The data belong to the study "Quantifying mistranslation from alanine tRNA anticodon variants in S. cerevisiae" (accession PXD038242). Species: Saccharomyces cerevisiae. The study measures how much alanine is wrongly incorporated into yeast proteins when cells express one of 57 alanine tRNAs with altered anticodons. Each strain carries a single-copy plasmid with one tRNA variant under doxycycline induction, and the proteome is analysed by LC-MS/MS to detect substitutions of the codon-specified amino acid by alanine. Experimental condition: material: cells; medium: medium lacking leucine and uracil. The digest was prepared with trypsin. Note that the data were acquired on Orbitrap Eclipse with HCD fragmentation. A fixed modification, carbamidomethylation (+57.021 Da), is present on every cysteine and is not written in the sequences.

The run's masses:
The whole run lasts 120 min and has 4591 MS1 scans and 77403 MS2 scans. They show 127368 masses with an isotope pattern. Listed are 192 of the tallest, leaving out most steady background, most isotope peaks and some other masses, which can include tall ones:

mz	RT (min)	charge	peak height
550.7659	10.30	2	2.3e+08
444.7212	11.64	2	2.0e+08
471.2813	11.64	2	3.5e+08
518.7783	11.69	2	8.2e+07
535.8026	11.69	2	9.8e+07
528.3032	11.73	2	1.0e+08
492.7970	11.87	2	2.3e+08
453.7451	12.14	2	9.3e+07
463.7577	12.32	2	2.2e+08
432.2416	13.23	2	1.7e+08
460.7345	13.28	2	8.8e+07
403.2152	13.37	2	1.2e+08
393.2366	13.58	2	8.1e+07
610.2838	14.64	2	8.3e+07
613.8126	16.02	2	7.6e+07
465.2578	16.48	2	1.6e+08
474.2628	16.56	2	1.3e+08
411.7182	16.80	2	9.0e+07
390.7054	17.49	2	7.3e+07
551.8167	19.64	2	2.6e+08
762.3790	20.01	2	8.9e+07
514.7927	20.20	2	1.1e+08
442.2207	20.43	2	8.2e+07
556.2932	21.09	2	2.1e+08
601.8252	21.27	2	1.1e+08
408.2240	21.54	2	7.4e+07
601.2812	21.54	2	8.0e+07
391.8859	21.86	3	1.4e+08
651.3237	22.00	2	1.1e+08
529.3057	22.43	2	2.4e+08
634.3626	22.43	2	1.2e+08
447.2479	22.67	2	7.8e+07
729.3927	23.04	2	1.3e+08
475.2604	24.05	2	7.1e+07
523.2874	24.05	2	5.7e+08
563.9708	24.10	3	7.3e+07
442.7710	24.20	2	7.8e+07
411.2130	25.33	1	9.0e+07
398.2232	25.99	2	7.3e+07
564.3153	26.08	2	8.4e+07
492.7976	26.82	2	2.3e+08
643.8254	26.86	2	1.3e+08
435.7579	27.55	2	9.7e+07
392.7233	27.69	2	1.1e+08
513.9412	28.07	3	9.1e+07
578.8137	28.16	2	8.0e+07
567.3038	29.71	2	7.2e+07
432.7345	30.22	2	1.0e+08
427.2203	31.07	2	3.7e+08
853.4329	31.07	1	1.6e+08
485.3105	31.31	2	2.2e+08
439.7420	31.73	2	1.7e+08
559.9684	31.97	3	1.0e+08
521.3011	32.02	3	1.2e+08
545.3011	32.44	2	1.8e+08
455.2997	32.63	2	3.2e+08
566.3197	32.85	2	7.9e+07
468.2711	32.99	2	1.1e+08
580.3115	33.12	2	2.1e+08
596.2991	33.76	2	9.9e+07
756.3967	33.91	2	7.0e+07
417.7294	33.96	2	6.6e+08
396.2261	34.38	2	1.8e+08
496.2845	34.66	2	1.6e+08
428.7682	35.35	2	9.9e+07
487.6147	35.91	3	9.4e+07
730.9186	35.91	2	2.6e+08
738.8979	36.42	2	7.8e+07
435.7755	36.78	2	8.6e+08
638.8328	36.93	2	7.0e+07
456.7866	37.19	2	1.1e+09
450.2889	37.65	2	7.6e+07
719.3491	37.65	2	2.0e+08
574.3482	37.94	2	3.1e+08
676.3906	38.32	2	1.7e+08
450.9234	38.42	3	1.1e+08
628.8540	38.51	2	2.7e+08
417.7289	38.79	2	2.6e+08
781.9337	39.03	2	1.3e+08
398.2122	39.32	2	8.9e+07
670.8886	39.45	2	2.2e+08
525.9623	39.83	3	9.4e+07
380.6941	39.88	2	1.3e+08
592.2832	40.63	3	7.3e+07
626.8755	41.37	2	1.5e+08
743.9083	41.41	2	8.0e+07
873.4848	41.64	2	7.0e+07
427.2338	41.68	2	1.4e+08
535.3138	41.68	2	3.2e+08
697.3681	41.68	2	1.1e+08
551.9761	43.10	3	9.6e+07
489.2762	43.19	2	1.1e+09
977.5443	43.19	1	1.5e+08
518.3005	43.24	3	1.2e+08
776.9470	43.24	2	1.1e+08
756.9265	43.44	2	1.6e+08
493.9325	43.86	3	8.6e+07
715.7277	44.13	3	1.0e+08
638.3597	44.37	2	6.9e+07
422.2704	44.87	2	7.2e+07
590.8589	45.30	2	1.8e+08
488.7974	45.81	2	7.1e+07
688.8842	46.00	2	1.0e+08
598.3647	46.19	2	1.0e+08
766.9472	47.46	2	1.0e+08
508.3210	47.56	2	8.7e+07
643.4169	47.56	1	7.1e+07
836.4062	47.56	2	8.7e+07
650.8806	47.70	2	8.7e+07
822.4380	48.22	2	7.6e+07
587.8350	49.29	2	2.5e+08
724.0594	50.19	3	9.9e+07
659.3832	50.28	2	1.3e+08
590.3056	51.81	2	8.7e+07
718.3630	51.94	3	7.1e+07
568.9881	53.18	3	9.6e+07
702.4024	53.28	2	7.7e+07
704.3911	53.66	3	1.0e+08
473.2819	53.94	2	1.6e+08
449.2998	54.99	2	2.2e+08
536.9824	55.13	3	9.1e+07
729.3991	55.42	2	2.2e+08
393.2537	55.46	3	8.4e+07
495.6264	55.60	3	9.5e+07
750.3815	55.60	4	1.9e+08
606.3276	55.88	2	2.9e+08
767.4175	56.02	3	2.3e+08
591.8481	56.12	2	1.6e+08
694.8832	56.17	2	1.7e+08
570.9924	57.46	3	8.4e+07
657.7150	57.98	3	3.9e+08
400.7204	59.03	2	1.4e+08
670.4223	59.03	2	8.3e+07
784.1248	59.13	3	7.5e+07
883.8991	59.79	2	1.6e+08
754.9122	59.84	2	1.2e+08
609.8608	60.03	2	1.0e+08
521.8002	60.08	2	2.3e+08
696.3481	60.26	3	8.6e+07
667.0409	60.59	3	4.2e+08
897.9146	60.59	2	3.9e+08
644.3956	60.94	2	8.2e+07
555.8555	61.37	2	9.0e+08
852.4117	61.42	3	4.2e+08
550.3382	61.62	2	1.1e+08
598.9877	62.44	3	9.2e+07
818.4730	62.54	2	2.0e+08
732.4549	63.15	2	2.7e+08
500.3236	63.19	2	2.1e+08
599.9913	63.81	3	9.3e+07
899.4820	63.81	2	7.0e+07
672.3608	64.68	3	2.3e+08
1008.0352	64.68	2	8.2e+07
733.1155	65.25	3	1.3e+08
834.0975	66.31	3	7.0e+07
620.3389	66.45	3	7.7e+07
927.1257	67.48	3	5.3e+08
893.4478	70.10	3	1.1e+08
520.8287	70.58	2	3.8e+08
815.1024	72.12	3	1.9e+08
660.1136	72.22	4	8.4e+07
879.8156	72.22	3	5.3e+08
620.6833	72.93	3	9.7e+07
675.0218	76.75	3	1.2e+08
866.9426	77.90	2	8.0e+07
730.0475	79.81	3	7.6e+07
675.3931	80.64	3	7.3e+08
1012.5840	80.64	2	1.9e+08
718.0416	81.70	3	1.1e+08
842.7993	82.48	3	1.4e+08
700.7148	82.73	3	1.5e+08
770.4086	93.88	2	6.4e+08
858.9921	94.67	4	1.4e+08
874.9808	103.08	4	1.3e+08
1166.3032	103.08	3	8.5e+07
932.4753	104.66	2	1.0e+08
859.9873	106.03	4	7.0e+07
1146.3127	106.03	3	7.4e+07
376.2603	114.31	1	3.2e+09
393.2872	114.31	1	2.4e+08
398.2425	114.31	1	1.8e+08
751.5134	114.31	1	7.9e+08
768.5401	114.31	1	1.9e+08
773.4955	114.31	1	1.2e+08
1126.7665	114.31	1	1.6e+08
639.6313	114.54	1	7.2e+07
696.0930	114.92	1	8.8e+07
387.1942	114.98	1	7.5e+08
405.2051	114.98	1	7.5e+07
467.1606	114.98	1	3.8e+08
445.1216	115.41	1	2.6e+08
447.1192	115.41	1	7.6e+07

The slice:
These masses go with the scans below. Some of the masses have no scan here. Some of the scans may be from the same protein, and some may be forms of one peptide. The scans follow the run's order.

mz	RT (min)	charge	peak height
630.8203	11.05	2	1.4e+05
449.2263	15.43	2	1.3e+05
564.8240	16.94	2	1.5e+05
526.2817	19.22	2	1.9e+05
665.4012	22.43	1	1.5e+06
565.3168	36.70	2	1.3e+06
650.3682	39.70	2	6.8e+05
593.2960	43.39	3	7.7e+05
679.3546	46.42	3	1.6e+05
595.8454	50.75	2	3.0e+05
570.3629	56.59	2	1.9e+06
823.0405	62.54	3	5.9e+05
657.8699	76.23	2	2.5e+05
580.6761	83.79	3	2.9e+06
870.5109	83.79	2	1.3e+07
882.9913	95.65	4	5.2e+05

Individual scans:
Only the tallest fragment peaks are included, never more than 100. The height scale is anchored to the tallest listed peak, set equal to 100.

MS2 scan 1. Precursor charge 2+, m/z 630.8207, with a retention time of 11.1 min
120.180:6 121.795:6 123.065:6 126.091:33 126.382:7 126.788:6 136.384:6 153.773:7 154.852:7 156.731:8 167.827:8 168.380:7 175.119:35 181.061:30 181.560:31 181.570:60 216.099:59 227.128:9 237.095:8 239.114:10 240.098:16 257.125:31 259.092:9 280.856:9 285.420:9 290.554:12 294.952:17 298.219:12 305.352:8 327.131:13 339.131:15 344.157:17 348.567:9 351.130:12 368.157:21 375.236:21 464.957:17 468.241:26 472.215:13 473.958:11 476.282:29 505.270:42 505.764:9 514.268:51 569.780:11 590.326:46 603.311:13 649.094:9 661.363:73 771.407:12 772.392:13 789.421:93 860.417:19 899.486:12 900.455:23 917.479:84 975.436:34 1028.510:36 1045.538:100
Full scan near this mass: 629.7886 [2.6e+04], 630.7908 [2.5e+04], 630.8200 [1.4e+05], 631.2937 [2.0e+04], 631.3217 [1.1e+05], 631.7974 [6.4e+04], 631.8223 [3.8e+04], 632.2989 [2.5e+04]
Sequence: SQQQQANTSIR
Certainty: 99%
Other candidates: none
Explained peaks:
- y1, 175.119
- b2, 216.099
- internal QQ, 257.125
- b3-17, 327.131
- b3, 344.157
- y3, 375.236
- b4, 472.215
- y4, 476.282
- y9-18(2+), 514.268
- y5, 590.326
- y6, 661.363
- y7-18, 771.407
- y7-17, 772.392
- y7, 789.421
- y8-17, 900.455
- y8, 917.479
- y9-17, 1028.510
- y9, 1045.538

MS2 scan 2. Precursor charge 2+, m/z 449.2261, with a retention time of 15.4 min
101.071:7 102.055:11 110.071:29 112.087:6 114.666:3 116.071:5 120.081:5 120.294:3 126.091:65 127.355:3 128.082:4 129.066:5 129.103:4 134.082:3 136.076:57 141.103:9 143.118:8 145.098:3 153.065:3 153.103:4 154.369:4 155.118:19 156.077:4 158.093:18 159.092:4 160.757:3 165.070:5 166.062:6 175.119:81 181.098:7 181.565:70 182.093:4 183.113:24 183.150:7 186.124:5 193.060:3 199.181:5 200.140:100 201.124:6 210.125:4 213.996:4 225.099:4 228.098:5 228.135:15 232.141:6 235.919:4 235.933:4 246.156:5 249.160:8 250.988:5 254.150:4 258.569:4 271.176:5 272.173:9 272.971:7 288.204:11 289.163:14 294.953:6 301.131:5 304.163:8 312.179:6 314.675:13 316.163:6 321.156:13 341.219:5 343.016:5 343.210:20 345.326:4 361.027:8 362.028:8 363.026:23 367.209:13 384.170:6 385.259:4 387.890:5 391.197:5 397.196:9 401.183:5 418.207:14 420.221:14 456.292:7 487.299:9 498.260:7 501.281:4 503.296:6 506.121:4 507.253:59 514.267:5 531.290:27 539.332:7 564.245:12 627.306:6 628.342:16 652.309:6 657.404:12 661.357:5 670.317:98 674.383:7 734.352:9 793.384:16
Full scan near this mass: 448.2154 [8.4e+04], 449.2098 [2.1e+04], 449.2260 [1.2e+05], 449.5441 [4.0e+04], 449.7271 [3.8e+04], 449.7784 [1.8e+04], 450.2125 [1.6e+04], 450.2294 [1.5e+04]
Sequence: NLYSSTGR
Certainty: 98%
Other candidates: none
Explained peaks:
- imm. R-17, 112.087
- imm. Y, 136.076
- y1-17, 158.093
- y1, 175.119
- a2, 200.140
- b2-18, 210.125
- b2, 228.135
- y2, 232.141
- y3-17, 316.163
- b3, 391.197
- y4, 420.221
- y5, 507.253
- y6-18, 652.309
- y6, 670.317

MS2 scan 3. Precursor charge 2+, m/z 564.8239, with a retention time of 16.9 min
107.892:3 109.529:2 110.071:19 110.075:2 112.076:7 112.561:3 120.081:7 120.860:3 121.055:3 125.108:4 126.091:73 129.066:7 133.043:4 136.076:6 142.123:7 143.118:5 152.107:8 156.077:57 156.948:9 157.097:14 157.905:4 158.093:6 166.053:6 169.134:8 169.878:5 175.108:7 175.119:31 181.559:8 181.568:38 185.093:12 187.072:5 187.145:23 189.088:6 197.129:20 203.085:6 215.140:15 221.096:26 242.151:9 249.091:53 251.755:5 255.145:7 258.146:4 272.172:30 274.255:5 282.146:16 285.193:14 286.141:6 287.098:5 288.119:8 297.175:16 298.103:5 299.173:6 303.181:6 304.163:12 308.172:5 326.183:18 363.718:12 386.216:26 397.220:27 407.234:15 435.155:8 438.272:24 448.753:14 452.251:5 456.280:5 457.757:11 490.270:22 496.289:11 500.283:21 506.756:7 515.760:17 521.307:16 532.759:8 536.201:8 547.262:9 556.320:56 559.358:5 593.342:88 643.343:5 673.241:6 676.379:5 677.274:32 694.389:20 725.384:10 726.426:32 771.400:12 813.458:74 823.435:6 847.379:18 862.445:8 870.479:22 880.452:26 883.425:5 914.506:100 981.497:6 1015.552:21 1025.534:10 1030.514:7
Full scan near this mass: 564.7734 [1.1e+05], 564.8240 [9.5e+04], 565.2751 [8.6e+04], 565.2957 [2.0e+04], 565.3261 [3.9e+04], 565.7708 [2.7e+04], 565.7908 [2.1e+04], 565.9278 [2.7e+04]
Sequence: LTTSK(ac)K(ac)NPR
Certainty: 90%
Other candidates: none
Explained peaks:
- imm. K(ac)-17, 126.091
- imm. K(ac), 143.118
- y1-17, 158.093
- y1, 175.119
- a2, 187.145
- b2-18, 197.129
- b2, 215.140
- y2-17, 255.145
- y2, 272.172
- y5(2+), 363.718
- y3, 386.216
- y6(2+), 407.234
- y7-18(2+), 448.753
- y7(2+), 457.757
- y4, 556.320
- y5, 726.426
- y6, 813.458
- y7, 914.506
- y8, 1015.552

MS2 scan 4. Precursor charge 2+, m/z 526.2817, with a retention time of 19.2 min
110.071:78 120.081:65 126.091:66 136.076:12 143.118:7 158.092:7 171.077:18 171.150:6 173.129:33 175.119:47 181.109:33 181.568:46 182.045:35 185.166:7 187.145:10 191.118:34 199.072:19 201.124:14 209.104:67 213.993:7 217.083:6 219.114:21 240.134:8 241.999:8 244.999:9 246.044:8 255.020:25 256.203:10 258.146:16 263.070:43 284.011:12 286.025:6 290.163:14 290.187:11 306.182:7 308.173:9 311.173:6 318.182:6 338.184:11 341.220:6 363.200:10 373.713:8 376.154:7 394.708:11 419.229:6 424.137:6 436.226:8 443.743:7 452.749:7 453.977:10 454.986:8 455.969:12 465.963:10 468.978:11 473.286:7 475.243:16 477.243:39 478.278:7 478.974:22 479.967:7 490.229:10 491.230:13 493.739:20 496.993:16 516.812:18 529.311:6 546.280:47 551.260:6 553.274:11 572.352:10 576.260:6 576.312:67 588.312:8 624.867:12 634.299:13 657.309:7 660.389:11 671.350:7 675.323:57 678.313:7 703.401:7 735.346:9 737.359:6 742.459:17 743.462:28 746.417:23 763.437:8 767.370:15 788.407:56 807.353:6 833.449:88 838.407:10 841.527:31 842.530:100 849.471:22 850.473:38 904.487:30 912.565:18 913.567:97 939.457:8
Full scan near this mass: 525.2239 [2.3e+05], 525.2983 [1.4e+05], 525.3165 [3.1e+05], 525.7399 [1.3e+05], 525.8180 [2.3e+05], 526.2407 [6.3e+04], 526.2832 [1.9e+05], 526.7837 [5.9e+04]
Sequence: FASK(ac)VNSTR
Certainty: 98%
Other candidates: none
Explained peaks:
- imm. F, 120.081
- imm. K(ac)-17, 126.091
- imm. K(ac), 143.118
- y1-17, 158.092
- y1, 175.119
- a2, 191.118
- b2, 219.114
- y3, 363.200
- y6(2+), 373.713
- y8-18(2+), 443.743
- y8(2+), 452.749
- y4, 477.243
- y5, 576.312
- b6-18, 671.350
- y6, 746.417
- y7, 833.449
- y8, 904.487
Another precursor seems to contribute: DM(ox)IEAHYR, charge 2, m/z 525.74; its peaks: b2 263.070, y2 338.184, b3 376.154, y3 475.243, y4 546.280, y5 675.323, y6 788.407

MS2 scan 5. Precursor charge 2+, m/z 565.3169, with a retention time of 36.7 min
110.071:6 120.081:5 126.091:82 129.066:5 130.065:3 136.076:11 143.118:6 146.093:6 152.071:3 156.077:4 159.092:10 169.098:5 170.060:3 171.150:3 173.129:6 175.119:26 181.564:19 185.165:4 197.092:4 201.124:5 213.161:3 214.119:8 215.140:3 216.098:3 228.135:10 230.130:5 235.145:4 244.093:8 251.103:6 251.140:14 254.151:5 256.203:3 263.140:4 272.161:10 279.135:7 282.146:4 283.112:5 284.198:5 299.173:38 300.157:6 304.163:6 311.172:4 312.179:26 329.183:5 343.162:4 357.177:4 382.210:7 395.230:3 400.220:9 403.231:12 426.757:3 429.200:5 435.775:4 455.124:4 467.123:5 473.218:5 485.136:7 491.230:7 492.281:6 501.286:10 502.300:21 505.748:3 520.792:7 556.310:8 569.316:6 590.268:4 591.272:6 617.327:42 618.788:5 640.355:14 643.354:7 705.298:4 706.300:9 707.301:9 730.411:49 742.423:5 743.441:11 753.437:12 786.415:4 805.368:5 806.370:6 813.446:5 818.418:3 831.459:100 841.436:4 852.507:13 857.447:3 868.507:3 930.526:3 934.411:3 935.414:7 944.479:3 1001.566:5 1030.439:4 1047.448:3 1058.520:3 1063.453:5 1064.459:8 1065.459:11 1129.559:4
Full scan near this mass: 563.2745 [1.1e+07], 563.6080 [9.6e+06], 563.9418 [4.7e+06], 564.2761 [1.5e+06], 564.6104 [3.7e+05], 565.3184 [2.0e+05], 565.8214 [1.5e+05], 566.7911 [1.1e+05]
Sequence: AGK(ac)TLDVVER
Certainty: 99%
Other candidates: none
Explained peaks:
- imm. K(ac)-17, 126.091
- b2, 129.066
- imm. K(ac), 143.118
- y1, 175.119
- b3-17, 282.146
- b3, 299.173
- y2, 304.163
- internal GK(ac)T-18, 311.172
- internal GK(ac)T, 329.183
- b4-18, 382.210
- b4, 400.220
- y3, 403.231
- y8-18(2+), 492.281
- y8(2+), 501.286
- y4, 502.300
- y9-18(2+), 520.792
- prec-18(2+), 556.310
- y5, 617.327
- y6, 730.411
- y7-18, 813.446
- y7, 831.459
- y8, 1001.566

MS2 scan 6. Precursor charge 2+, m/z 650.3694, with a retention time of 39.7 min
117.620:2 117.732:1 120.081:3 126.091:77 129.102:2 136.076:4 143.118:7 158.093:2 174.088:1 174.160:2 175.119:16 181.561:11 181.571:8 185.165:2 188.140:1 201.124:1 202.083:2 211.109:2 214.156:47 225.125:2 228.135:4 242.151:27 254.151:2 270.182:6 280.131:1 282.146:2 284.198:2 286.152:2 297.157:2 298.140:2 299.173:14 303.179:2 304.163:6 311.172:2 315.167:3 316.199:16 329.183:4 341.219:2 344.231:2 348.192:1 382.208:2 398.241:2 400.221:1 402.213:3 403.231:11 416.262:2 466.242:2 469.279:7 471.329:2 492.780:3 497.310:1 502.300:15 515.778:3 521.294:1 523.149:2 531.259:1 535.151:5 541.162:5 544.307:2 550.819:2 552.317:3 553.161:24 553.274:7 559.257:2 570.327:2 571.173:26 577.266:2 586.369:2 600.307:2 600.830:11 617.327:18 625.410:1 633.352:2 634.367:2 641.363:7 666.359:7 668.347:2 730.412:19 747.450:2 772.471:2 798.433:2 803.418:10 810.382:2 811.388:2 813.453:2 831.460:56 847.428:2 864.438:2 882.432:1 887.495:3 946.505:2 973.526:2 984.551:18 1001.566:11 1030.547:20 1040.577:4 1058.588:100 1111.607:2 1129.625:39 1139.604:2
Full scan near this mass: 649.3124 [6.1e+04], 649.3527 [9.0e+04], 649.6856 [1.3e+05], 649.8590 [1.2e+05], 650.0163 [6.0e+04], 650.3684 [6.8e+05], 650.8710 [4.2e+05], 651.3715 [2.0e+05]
Relative to scan 5, this peptide measures about 170.11 Da heavier. Shared peaks include that scan's y1, y2, y3, y4, y5, y6, y7 and y8. Moved by the same mass: that scan's b2 to 299.173 (b3 here), b3 to 469.279 (b4 here), b4 to 570.327 (b5 here).
Sequence: K(ac)AGK(ac)TLDVVER
Certainty: 90%
Other candidates: none
Explained peaks:
- imm. K(ac)-17, 126.091
- a1, 143.118
- y1-17, 158.093
- y1, 175.119
- a2, 214.156
- b2-17, 225.125
- internal GK(ac), 228.135
- b2, 242.151
- b3-17, 282.146
- y2-18, 286.152
- b3, 299.173
- y2, 304.163
- internal GK(ac)T-18, 311.172
- internal GK(ac)T, 329.183
- internal AGK(ac)T, 400.221
- y3, 403.231
- b4, 469.279
- y4, 502.300
- b5-18, 552.317
- b5, 570.327
- y5-17, 600.307
- y5, 617.327
- prec-18(2+), 641.363
- y6, 730.412
- b7, 798.433
- y7-18, 813.453
- y7, 831.460
- y8, 1001.566
- y9-18, 1040.577
- y9, 1058.588
- y10-18, 1111.607
- y10, 1129.625

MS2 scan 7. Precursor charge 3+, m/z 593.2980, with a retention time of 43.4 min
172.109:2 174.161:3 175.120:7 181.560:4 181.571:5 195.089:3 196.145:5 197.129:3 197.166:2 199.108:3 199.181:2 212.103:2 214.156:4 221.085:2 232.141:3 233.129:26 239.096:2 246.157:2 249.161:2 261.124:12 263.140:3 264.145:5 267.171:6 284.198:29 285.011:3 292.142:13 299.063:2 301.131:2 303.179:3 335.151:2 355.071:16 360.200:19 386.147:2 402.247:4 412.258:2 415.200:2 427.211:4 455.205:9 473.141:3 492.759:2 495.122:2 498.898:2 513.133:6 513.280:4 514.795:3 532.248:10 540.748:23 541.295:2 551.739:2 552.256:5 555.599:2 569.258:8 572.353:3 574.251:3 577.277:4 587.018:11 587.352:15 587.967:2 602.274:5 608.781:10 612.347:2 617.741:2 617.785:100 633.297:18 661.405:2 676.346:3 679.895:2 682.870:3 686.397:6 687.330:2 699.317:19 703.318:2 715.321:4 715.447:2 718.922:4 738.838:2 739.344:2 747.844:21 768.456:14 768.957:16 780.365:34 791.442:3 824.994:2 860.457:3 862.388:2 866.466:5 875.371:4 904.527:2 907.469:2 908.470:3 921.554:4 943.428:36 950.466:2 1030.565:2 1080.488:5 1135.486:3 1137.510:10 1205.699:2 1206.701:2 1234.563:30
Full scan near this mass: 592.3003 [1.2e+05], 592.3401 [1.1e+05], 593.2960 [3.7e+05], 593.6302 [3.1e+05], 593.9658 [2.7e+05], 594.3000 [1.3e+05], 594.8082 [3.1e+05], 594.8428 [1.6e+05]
Sequence: LK(ac)PYPGHYFTGDGAGR
Certainty: 99%
Other candidates: none
Explained peaks:
- y1, 175.120
- internal GH, 195.089
- y2, 232.141
- internal PY-28, 233.129
- internal PY, 261.124
- b4-17(2+), 264.145
- b2-17, 267.171
- b2, 284.198
- internal PGH, 292.142
- internal HY, 301.131
- y3, 303.179
- y4, 360.200
- internal PYPG, 415.200
- internal YPGH, 455.205
- y14(3+), 498.898
- y6, 532.248
- y10(2+), 540.748
- internal PYPGH, 552.256
- y15(3+), 555.599
- y11(2+), 569.258
- internal PGHYF, 602.274
- y12-18(2+), 608.781
- y12(2+), 617.785
- y7, 633.297
- y13(2+), 699.317
- internal PGHYFT, 703.318
- internal PYPGHY, 715.321
- y14-18(2+), 738.838
- y14-18(2+) 13C, 739.344
- y14(2+), 747.844
- y8, 780.365
- y9, 943.428
- y10, 1080.488
- y11, 1137.510
- y12, 1234.563

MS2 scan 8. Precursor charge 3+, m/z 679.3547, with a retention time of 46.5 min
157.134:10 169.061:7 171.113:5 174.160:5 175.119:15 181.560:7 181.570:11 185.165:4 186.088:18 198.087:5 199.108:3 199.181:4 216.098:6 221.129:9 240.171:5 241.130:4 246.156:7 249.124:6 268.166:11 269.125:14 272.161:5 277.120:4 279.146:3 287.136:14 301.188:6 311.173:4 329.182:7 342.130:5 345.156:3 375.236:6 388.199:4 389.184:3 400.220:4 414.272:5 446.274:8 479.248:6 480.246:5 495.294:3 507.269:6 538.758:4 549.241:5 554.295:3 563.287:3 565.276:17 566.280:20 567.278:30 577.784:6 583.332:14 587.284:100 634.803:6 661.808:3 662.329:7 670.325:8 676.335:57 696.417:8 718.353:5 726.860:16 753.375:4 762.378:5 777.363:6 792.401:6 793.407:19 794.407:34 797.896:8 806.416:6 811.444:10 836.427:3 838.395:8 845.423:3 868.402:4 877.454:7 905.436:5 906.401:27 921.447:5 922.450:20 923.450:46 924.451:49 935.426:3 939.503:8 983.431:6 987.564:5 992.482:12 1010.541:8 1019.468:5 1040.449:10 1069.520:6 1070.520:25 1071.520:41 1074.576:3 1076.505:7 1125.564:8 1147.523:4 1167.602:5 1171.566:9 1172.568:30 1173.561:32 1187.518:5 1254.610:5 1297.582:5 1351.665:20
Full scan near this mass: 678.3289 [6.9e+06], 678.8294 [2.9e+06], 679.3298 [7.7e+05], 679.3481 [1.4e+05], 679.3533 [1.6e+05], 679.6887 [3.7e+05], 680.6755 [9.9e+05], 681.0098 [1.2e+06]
Sequence: IGTGLAATPEDAQDIHASIR
Certainty: 99%
Other candidates: none
Explained peaks:
- b2, 171.113
- y1, 175.119
- internal GTG-18, 198.087
- internal GTG, 216.098
- b3, 272.161
- a4, 301.188
- b4-18, 311.173
- b4, 329.182
- internal PED, 342.130
- y3, 375.236
- y4, 446.274
- b6-18, 495.294
- y10(2+), 563.287
- y5, 583.332
- y12(2+), 676.335
- y6, 696.417
- y13(2+), 726.860
- y14-18(2+), 753.375
- y14(2+), 762.378
- y15(2+), 797.896
- y7, 811.444
- y8, 939.503
- y9, 1010.541
- y10, 1125.564
- y11, 1254.610
- y12, 1351.665

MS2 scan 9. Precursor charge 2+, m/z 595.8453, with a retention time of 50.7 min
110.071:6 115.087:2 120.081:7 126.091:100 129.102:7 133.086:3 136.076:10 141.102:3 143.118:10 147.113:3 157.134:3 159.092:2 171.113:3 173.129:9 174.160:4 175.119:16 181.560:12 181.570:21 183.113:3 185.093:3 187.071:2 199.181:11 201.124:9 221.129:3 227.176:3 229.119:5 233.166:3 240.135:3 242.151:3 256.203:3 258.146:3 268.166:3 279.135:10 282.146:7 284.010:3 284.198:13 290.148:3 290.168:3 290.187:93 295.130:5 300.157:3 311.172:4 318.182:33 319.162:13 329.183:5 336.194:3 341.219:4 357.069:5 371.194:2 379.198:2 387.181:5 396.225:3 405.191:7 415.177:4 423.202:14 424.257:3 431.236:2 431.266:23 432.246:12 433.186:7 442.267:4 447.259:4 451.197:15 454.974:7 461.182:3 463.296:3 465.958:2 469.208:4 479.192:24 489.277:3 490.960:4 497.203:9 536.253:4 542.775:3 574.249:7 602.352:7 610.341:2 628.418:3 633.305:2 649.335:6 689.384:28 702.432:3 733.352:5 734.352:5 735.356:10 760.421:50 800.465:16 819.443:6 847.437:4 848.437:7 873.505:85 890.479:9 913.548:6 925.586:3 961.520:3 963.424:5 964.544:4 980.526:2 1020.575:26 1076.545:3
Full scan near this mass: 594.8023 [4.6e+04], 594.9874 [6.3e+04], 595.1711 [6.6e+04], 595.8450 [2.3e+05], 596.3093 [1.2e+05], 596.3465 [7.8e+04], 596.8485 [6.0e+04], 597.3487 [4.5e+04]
Sequence: K(ac)FLASK(ac)LGDK
Certainty: 90%
Other candidates: none
Explained peaks:
- imm. F, 120.081
- imm. K(ac)-17, 126.091
- y1-18, 129.102
- a1, 143.118
- y1, 147.113
- internal LG, 171.113
- internal SK(ac)-18, 240.135
- internal K(ac)L-28, 256.203
- internal SK(ac), 258.146
- internal K(ac)L, 284.198
- a2, 290.187
- internal ASK(ac)-18, 311.172
- b2, 318.182
- y3, 319.162
- internal ASK(ac), 329.183
- y6-18(2+), 336.194
- internal K(ac)LG, 341.219
- b3, 431.266
- y4, 432.246
- internal LASK(ac), 442.267
- y5, 602.352
- y6, 689.384
- y7, 760.421
- y8, 873.505
- y9, 1020.575

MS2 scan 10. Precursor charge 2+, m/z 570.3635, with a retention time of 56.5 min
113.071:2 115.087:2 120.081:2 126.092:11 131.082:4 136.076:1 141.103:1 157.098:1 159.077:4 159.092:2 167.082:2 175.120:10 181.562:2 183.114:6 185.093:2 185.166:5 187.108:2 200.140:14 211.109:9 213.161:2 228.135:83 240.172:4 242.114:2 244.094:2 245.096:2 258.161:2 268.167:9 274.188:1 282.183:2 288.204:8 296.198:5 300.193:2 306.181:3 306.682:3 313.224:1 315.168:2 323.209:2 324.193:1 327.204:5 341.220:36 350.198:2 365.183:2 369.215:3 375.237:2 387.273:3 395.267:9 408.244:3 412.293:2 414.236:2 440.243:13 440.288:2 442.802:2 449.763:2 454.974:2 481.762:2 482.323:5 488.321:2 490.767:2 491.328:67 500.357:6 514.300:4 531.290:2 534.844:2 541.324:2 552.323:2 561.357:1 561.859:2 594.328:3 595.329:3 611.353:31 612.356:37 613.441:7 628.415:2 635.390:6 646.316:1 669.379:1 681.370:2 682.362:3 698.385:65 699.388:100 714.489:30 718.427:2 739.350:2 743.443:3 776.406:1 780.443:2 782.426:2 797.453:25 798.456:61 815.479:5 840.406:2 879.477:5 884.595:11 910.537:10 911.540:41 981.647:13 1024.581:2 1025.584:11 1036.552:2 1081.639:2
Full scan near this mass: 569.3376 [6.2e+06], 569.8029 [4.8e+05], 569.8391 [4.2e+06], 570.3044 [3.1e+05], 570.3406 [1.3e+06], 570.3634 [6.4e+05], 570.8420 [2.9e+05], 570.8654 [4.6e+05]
Sequence: ASPK(ac)TIILVR
Certainty: 99%
Other candidates: none
Explained peaks:
- imm. K(ac)-17, 126.092
- a2, 131.082
- b2, 159.077
- y1, 175.120
- a3, 228.135
- y2, 274.188
- internal PK(ac)T, 369.215
- y3, 387.273
- y7(2+), 442.802
- y8-18(2+), 482.323
- y8(2+), 491.328
- y4, 500.357
- y9(2+), 534.844
- prec-18(2+), 561.357
- prec-18(2+) 13C, 561.859
- y5, 613.441
- y6, 714.489
- y7, 884.595
- y8, 981.647

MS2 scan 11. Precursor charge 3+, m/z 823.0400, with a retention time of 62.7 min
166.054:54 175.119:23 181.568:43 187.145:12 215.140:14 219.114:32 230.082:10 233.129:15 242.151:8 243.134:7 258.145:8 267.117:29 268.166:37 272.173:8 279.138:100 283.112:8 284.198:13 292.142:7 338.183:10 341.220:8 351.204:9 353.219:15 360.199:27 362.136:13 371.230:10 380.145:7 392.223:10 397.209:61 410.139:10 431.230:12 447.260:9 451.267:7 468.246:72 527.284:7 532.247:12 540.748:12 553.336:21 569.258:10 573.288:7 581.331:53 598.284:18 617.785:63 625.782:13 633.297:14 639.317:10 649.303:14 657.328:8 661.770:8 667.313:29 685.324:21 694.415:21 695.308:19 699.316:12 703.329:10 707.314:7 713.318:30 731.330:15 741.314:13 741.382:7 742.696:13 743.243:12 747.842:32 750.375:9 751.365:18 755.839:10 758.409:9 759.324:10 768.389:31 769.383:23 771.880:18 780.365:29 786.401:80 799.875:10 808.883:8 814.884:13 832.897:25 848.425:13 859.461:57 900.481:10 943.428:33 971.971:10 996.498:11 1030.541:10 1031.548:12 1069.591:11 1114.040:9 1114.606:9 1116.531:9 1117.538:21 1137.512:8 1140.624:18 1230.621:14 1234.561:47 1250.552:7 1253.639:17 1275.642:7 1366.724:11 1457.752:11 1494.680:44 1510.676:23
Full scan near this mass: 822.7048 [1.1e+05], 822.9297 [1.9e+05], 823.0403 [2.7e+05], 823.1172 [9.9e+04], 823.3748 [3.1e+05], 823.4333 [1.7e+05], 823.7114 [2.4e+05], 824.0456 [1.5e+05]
Relative to scan 7, the neutral mass is about 689.23 Da heavier. Shared peaks include scan 7's y9, y10(2+), y11, y11(2+), y12, y12(2+), y13(2+) and y14(2+).
Sequence: YM(ox)DTYLK(ac)PYPGHYFTGDGAGR
Certainty: 98%
Other candidates: none
Explained peaks:
- y1, 175.119
- a2, 283.112
- internal PGH, 292.142
- y4, 360.199
- b3-64, 362.136
- internal DTY, 380.145
- internal K(ac)PY, 431.230
- internal YLK(ac), 447.260
- y6, 532.247
- y10(2+), 540.748
- y11(2+), 569.258
- y12(2+), 617.785
- y7, 633.297
- y13(2+), 699.316
- y14(2+), 747.842
- y8, 780.365
- y15(2+), 832.897
- y9, 943.428
- y11, 1137.512
- y12, 1234.561
- y14, 1494.680

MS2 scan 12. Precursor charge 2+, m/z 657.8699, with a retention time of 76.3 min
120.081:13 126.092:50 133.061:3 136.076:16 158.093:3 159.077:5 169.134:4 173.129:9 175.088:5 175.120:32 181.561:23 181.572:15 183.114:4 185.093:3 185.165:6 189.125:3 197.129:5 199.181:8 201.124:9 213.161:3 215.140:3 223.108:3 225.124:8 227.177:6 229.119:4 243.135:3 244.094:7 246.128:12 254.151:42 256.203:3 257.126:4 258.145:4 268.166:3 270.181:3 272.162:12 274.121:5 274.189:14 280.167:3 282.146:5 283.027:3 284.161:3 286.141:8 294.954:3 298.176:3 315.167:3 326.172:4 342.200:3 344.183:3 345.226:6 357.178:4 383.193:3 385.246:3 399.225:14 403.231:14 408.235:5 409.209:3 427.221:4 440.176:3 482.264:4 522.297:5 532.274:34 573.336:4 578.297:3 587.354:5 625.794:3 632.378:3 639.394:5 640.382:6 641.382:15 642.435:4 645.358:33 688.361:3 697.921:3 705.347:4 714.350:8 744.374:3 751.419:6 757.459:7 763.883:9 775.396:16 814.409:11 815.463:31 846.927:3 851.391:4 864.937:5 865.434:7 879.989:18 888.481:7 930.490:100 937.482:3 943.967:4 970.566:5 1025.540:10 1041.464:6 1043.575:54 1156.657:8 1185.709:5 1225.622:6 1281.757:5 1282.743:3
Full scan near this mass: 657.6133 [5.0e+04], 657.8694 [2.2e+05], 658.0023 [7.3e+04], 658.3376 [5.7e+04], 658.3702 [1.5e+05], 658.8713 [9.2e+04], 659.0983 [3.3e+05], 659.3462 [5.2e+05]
Sequence: ASLLDK(ac)IEEVR
Certainty: 99%
Other candidates: none
Explained peaks:
- imm. K(ac)-17, 126.092
- y1-17, 158.093
- b2, 159.077
- internal SL-28, 173.129
- y1, 175.120
- internal SL-18, 183.114
- internal LL-28, 199.181
- internal SL, 201.124
- internal IE-28, 215.140
- internal IE-18, 225.124
- internal LL, 227.177
- internal LD, 229.119
- internal IE, 243.135
- b3-18, 254.151
- internal DK(ac)-28, 258.145
- b3, 272.162
- y2, 274.189
- internal DK(ac), 286.141
- b4, 385.246
- internal LDK(ac), 399.225
- y3, 403.231
- y6(2+), 408.235
- b5-18, 482.264
- y8(2+), 522.297
- y4, 532.274
- y5, 645.358
- y6, 815.463
- y7, 930.490
- y8, 1043.575
- y9, 1156.657

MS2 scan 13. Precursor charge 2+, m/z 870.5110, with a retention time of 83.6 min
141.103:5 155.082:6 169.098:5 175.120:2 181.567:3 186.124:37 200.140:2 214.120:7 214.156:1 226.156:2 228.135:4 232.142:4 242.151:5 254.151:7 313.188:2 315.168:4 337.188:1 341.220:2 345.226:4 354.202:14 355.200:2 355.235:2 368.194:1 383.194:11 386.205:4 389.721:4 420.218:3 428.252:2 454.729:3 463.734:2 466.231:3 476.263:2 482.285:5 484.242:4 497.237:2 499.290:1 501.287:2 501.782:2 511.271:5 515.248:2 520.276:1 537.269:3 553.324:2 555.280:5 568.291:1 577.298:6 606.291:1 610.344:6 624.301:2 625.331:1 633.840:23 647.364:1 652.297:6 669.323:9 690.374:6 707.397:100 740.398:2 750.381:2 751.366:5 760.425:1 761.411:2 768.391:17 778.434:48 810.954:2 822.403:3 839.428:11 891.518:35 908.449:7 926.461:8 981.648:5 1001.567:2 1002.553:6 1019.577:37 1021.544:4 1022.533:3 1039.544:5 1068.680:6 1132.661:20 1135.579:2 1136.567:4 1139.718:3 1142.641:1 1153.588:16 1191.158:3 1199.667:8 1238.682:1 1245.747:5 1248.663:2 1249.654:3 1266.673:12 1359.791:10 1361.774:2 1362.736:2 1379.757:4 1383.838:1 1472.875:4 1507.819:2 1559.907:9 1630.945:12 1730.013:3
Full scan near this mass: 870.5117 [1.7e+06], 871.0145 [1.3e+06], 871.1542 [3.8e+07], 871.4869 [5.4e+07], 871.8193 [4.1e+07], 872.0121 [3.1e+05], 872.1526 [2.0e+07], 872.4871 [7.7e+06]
Sequence: GEIGPFASPK(ac)TIILVR
Certainty: 90%
Other candidates: none
Explained peaks:
- y1, 175.120
- b11-18(2+), 555.280
- y8, 981.648
- y9, 1068.680
- y10, 1139.718
- y12, 1383.838

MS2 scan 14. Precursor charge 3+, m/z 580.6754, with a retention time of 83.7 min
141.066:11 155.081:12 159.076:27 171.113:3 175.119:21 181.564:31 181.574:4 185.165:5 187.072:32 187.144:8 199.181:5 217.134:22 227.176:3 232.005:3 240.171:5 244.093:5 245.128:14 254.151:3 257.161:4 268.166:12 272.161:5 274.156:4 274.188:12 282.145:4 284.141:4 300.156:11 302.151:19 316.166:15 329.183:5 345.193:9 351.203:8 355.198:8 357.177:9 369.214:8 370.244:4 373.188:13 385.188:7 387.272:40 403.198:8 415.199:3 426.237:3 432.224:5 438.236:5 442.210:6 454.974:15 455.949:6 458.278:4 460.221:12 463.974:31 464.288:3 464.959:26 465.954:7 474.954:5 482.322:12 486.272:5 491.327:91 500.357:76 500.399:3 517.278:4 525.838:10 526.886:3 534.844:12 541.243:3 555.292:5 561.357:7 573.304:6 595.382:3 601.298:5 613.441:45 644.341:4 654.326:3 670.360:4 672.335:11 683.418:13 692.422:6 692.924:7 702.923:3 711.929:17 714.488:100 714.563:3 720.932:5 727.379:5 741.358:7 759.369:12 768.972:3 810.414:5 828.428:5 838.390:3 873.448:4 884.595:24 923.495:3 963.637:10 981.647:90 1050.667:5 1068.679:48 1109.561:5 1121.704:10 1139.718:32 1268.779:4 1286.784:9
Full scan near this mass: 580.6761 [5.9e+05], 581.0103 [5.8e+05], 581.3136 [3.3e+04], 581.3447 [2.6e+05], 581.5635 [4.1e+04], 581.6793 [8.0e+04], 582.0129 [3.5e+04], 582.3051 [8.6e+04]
The same neutral mass as scan 13, at another charge and at about the same time. The peaks in common include scan 13's y1, y8, y9 and y10.
Sequence: GEIGPFASPK(ac)TIILVR
Certainty: 99%
Other candidates: none
Explained peaks:
- internal GP, 155.081
- a2, 159.076
- internal IG, 171.113
- y1, 175.119
- b2, 187.072
- internal II-28, 199.181
- internal PF-28, 217.134
- internal II, 227.176
- internal PK(ac)-28, 240.171
- internal PF, 245.128
- y2-17, 257.161
- internal PK(ac), 268.166
- a3, 272.161
- y2, 274.188
- b3-18, 282.145
- b3, 300.156
- internal GPF, 302.151
- internal PFA, 316.166
- a4, 329.183
- internal PK(ac)T-18, 351.203
- internal SPK(ac), 355.198
- b4, 357.177
- internal PK(ac)T, 369.214
- y3-17, 370.244
- internal GPFA, 373.188
- y3, 387.272
- internal PFAS, 403.198
- internal ASPK(ac), 426.237
- y8-18(2+), 482.322
- y8(2+), 491.327
- y4, 500.357
- y9-18(2+), 525.838
- y9(2+), 534.844
- y10-18(2+), 561.357
- a6, 573.304
- internal PK(ac)TII, 595.382
- b6, 601.298
- y5, 613.441
- a7, 644.341
- b7-18, 654.326
- internal PFASPK(ac), 670.360
- b7, 672.335
- y12-18(2+), 683.418
- y12(2+), 692.422
- y12(2+) 13C, 692.924
- y13-18(2+), 711.929
- y6, 714.488
- y13(2+), 720.932
- b8-18, 741.358
- b8, 759.369
- y7, 884.595
- y8-18, 963.637
- y8, 981.647
- y9-18, 1050.667
- y9, 1068.679
- b11-18, 1109.561
- y10-18, 1121.704
- y10, 1139.718
- y11-18, 1268.779
- y11, 1286.784

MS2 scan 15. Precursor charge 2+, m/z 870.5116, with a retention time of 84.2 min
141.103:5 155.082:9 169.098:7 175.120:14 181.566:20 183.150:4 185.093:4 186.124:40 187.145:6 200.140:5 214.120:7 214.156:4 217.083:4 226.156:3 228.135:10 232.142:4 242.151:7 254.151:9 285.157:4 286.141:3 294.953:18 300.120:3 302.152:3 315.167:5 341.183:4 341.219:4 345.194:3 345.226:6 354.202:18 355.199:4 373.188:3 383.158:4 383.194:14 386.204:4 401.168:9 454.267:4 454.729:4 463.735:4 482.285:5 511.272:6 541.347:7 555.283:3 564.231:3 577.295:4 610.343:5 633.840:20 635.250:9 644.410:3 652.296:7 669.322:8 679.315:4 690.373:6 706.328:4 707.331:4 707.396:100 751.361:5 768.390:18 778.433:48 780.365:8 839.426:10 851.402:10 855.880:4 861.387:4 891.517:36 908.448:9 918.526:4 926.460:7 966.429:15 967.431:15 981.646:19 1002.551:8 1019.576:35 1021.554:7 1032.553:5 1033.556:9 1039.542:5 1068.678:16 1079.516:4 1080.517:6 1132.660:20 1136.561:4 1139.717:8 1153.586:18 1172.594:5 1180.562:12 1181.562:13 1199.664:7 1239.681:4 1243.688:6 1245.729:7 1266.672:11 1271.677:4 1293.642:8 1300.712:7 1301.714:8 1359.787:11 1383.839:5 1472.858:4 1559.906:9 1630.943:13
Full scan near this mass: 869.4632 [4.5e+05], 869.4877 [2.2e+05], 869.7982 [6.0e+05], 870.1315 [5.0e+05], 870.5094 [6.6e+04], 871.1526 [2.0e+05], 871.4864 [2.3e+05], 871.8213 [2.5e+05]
The same precursor as scan 13. Shared peaks include that scan's y1, y8, y9, y10 and y12.
Sequence: GEIGPFASPK(ac)TIILVR
Certainty: 90%
Other candidates: none
Explained peaks:
- y1, 175.120
- b11-18(2+), 555.283
- y8, 981.646
- y9, 1068.678
- y10, 1139.717
- y12, 1383.839

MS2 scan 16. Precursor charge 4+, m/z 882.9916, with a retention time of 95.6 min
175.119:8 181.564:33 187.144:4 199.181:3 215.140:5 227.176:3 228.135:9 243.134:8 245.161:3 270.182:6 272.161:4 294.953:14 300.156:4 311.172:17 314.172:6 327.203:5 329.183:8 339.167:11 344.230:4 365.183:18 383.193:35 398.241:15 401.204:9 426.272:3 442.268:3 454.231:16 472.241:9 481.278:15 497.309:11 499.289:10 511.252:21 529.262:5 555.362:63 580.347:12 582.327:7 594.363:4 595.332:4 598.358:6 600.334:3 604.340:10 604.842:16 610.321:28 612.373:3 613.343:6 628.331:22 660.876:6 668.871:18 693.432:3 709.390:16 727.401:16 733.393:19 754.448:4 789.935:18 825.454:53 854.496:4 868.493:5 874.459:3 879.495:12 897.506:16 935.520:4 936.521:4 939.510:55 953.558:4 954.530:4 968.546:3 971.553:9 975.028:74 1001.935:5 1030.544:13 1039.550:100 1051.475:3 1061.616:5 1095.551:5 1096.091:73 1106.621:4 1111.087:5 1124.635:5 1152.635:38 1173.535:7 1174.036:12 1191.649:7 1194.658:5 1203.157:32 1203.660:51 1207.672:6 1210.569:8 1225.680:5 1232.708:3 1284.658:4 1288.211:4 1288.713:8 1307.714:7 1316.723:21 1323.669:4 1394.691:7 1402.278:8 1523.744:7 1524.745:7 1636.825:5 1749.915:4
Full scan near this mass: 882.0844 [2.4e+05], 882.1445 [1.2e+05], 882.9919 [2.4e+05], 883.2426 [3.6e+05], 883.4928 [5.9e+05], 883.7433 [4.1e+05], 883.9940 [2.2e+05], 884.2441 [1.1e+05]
Sequence: not identified

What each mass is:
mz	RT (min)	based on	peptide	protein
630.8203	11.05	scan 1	SQQQQANTSIR	CDC27
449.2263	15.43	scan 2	NLYSSTGR	CDC27
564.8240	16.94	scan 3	LTTSK(ac)K(ac)NPR	CDC27
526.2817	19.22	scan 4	FASK(ac)VNSTR	KAR3
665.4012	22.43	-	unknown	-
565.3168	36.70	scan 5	AGK(ac)TLDVVER	TPI1
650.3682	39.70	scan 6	K(ac)AGK(ac)TLDVVER	TPI1
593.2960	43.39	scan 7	LK(ac)PYPGHYFTGDGAGR	ACS2
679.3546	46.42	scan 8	IGTGLAATPEDAQDIHASIR	TPI1
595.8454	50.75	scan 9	K(ac)FLASK(ac)LGDK	TPI1
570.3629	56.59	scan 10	ASPK(ac)TIILVR	ACS2
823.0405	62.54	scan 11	YM(ox)DTYLK(ac)PYPGHYFTGDGAGR	ACS2
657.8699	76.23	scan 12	ASLLDK(ac)IEEVR	KAR3
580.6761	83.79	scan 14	GEIGPFASPK(ac)TIILVR	ACS2
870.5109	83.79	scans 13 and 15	GEIGPFASPK(ac)TIILVR	ACS2
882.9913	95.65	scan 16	unknown	-

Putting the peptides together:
- Scans 1, 2 and 3: 3 peptides of Anaphase-promoting complex subunit CDC27 (CDC27, P38042). These scans cover residues 285-295 and 400-416 of its 758 residues.
- Scans 4 and 12: 2 peptides of Kinesin-like protein KAR3 (KAR3, P17119). These scans cover residues 221-231 and 716-724 of its 729 residues.
- Scans 5, 6, 8 and 9: 4 peptides of Triosephosphate isomerase (TPI1, P00942). These scans cover residues 135-145 and 170-199 of its 248 residues.
- Scans 7, 10, 11, 13, 14 and 15: 4 peptides of Acetyl-coenzyme A synthetase 2 (ACS2, P52910). These scans cover residues 500-520 and 613-628 of its 683 residues.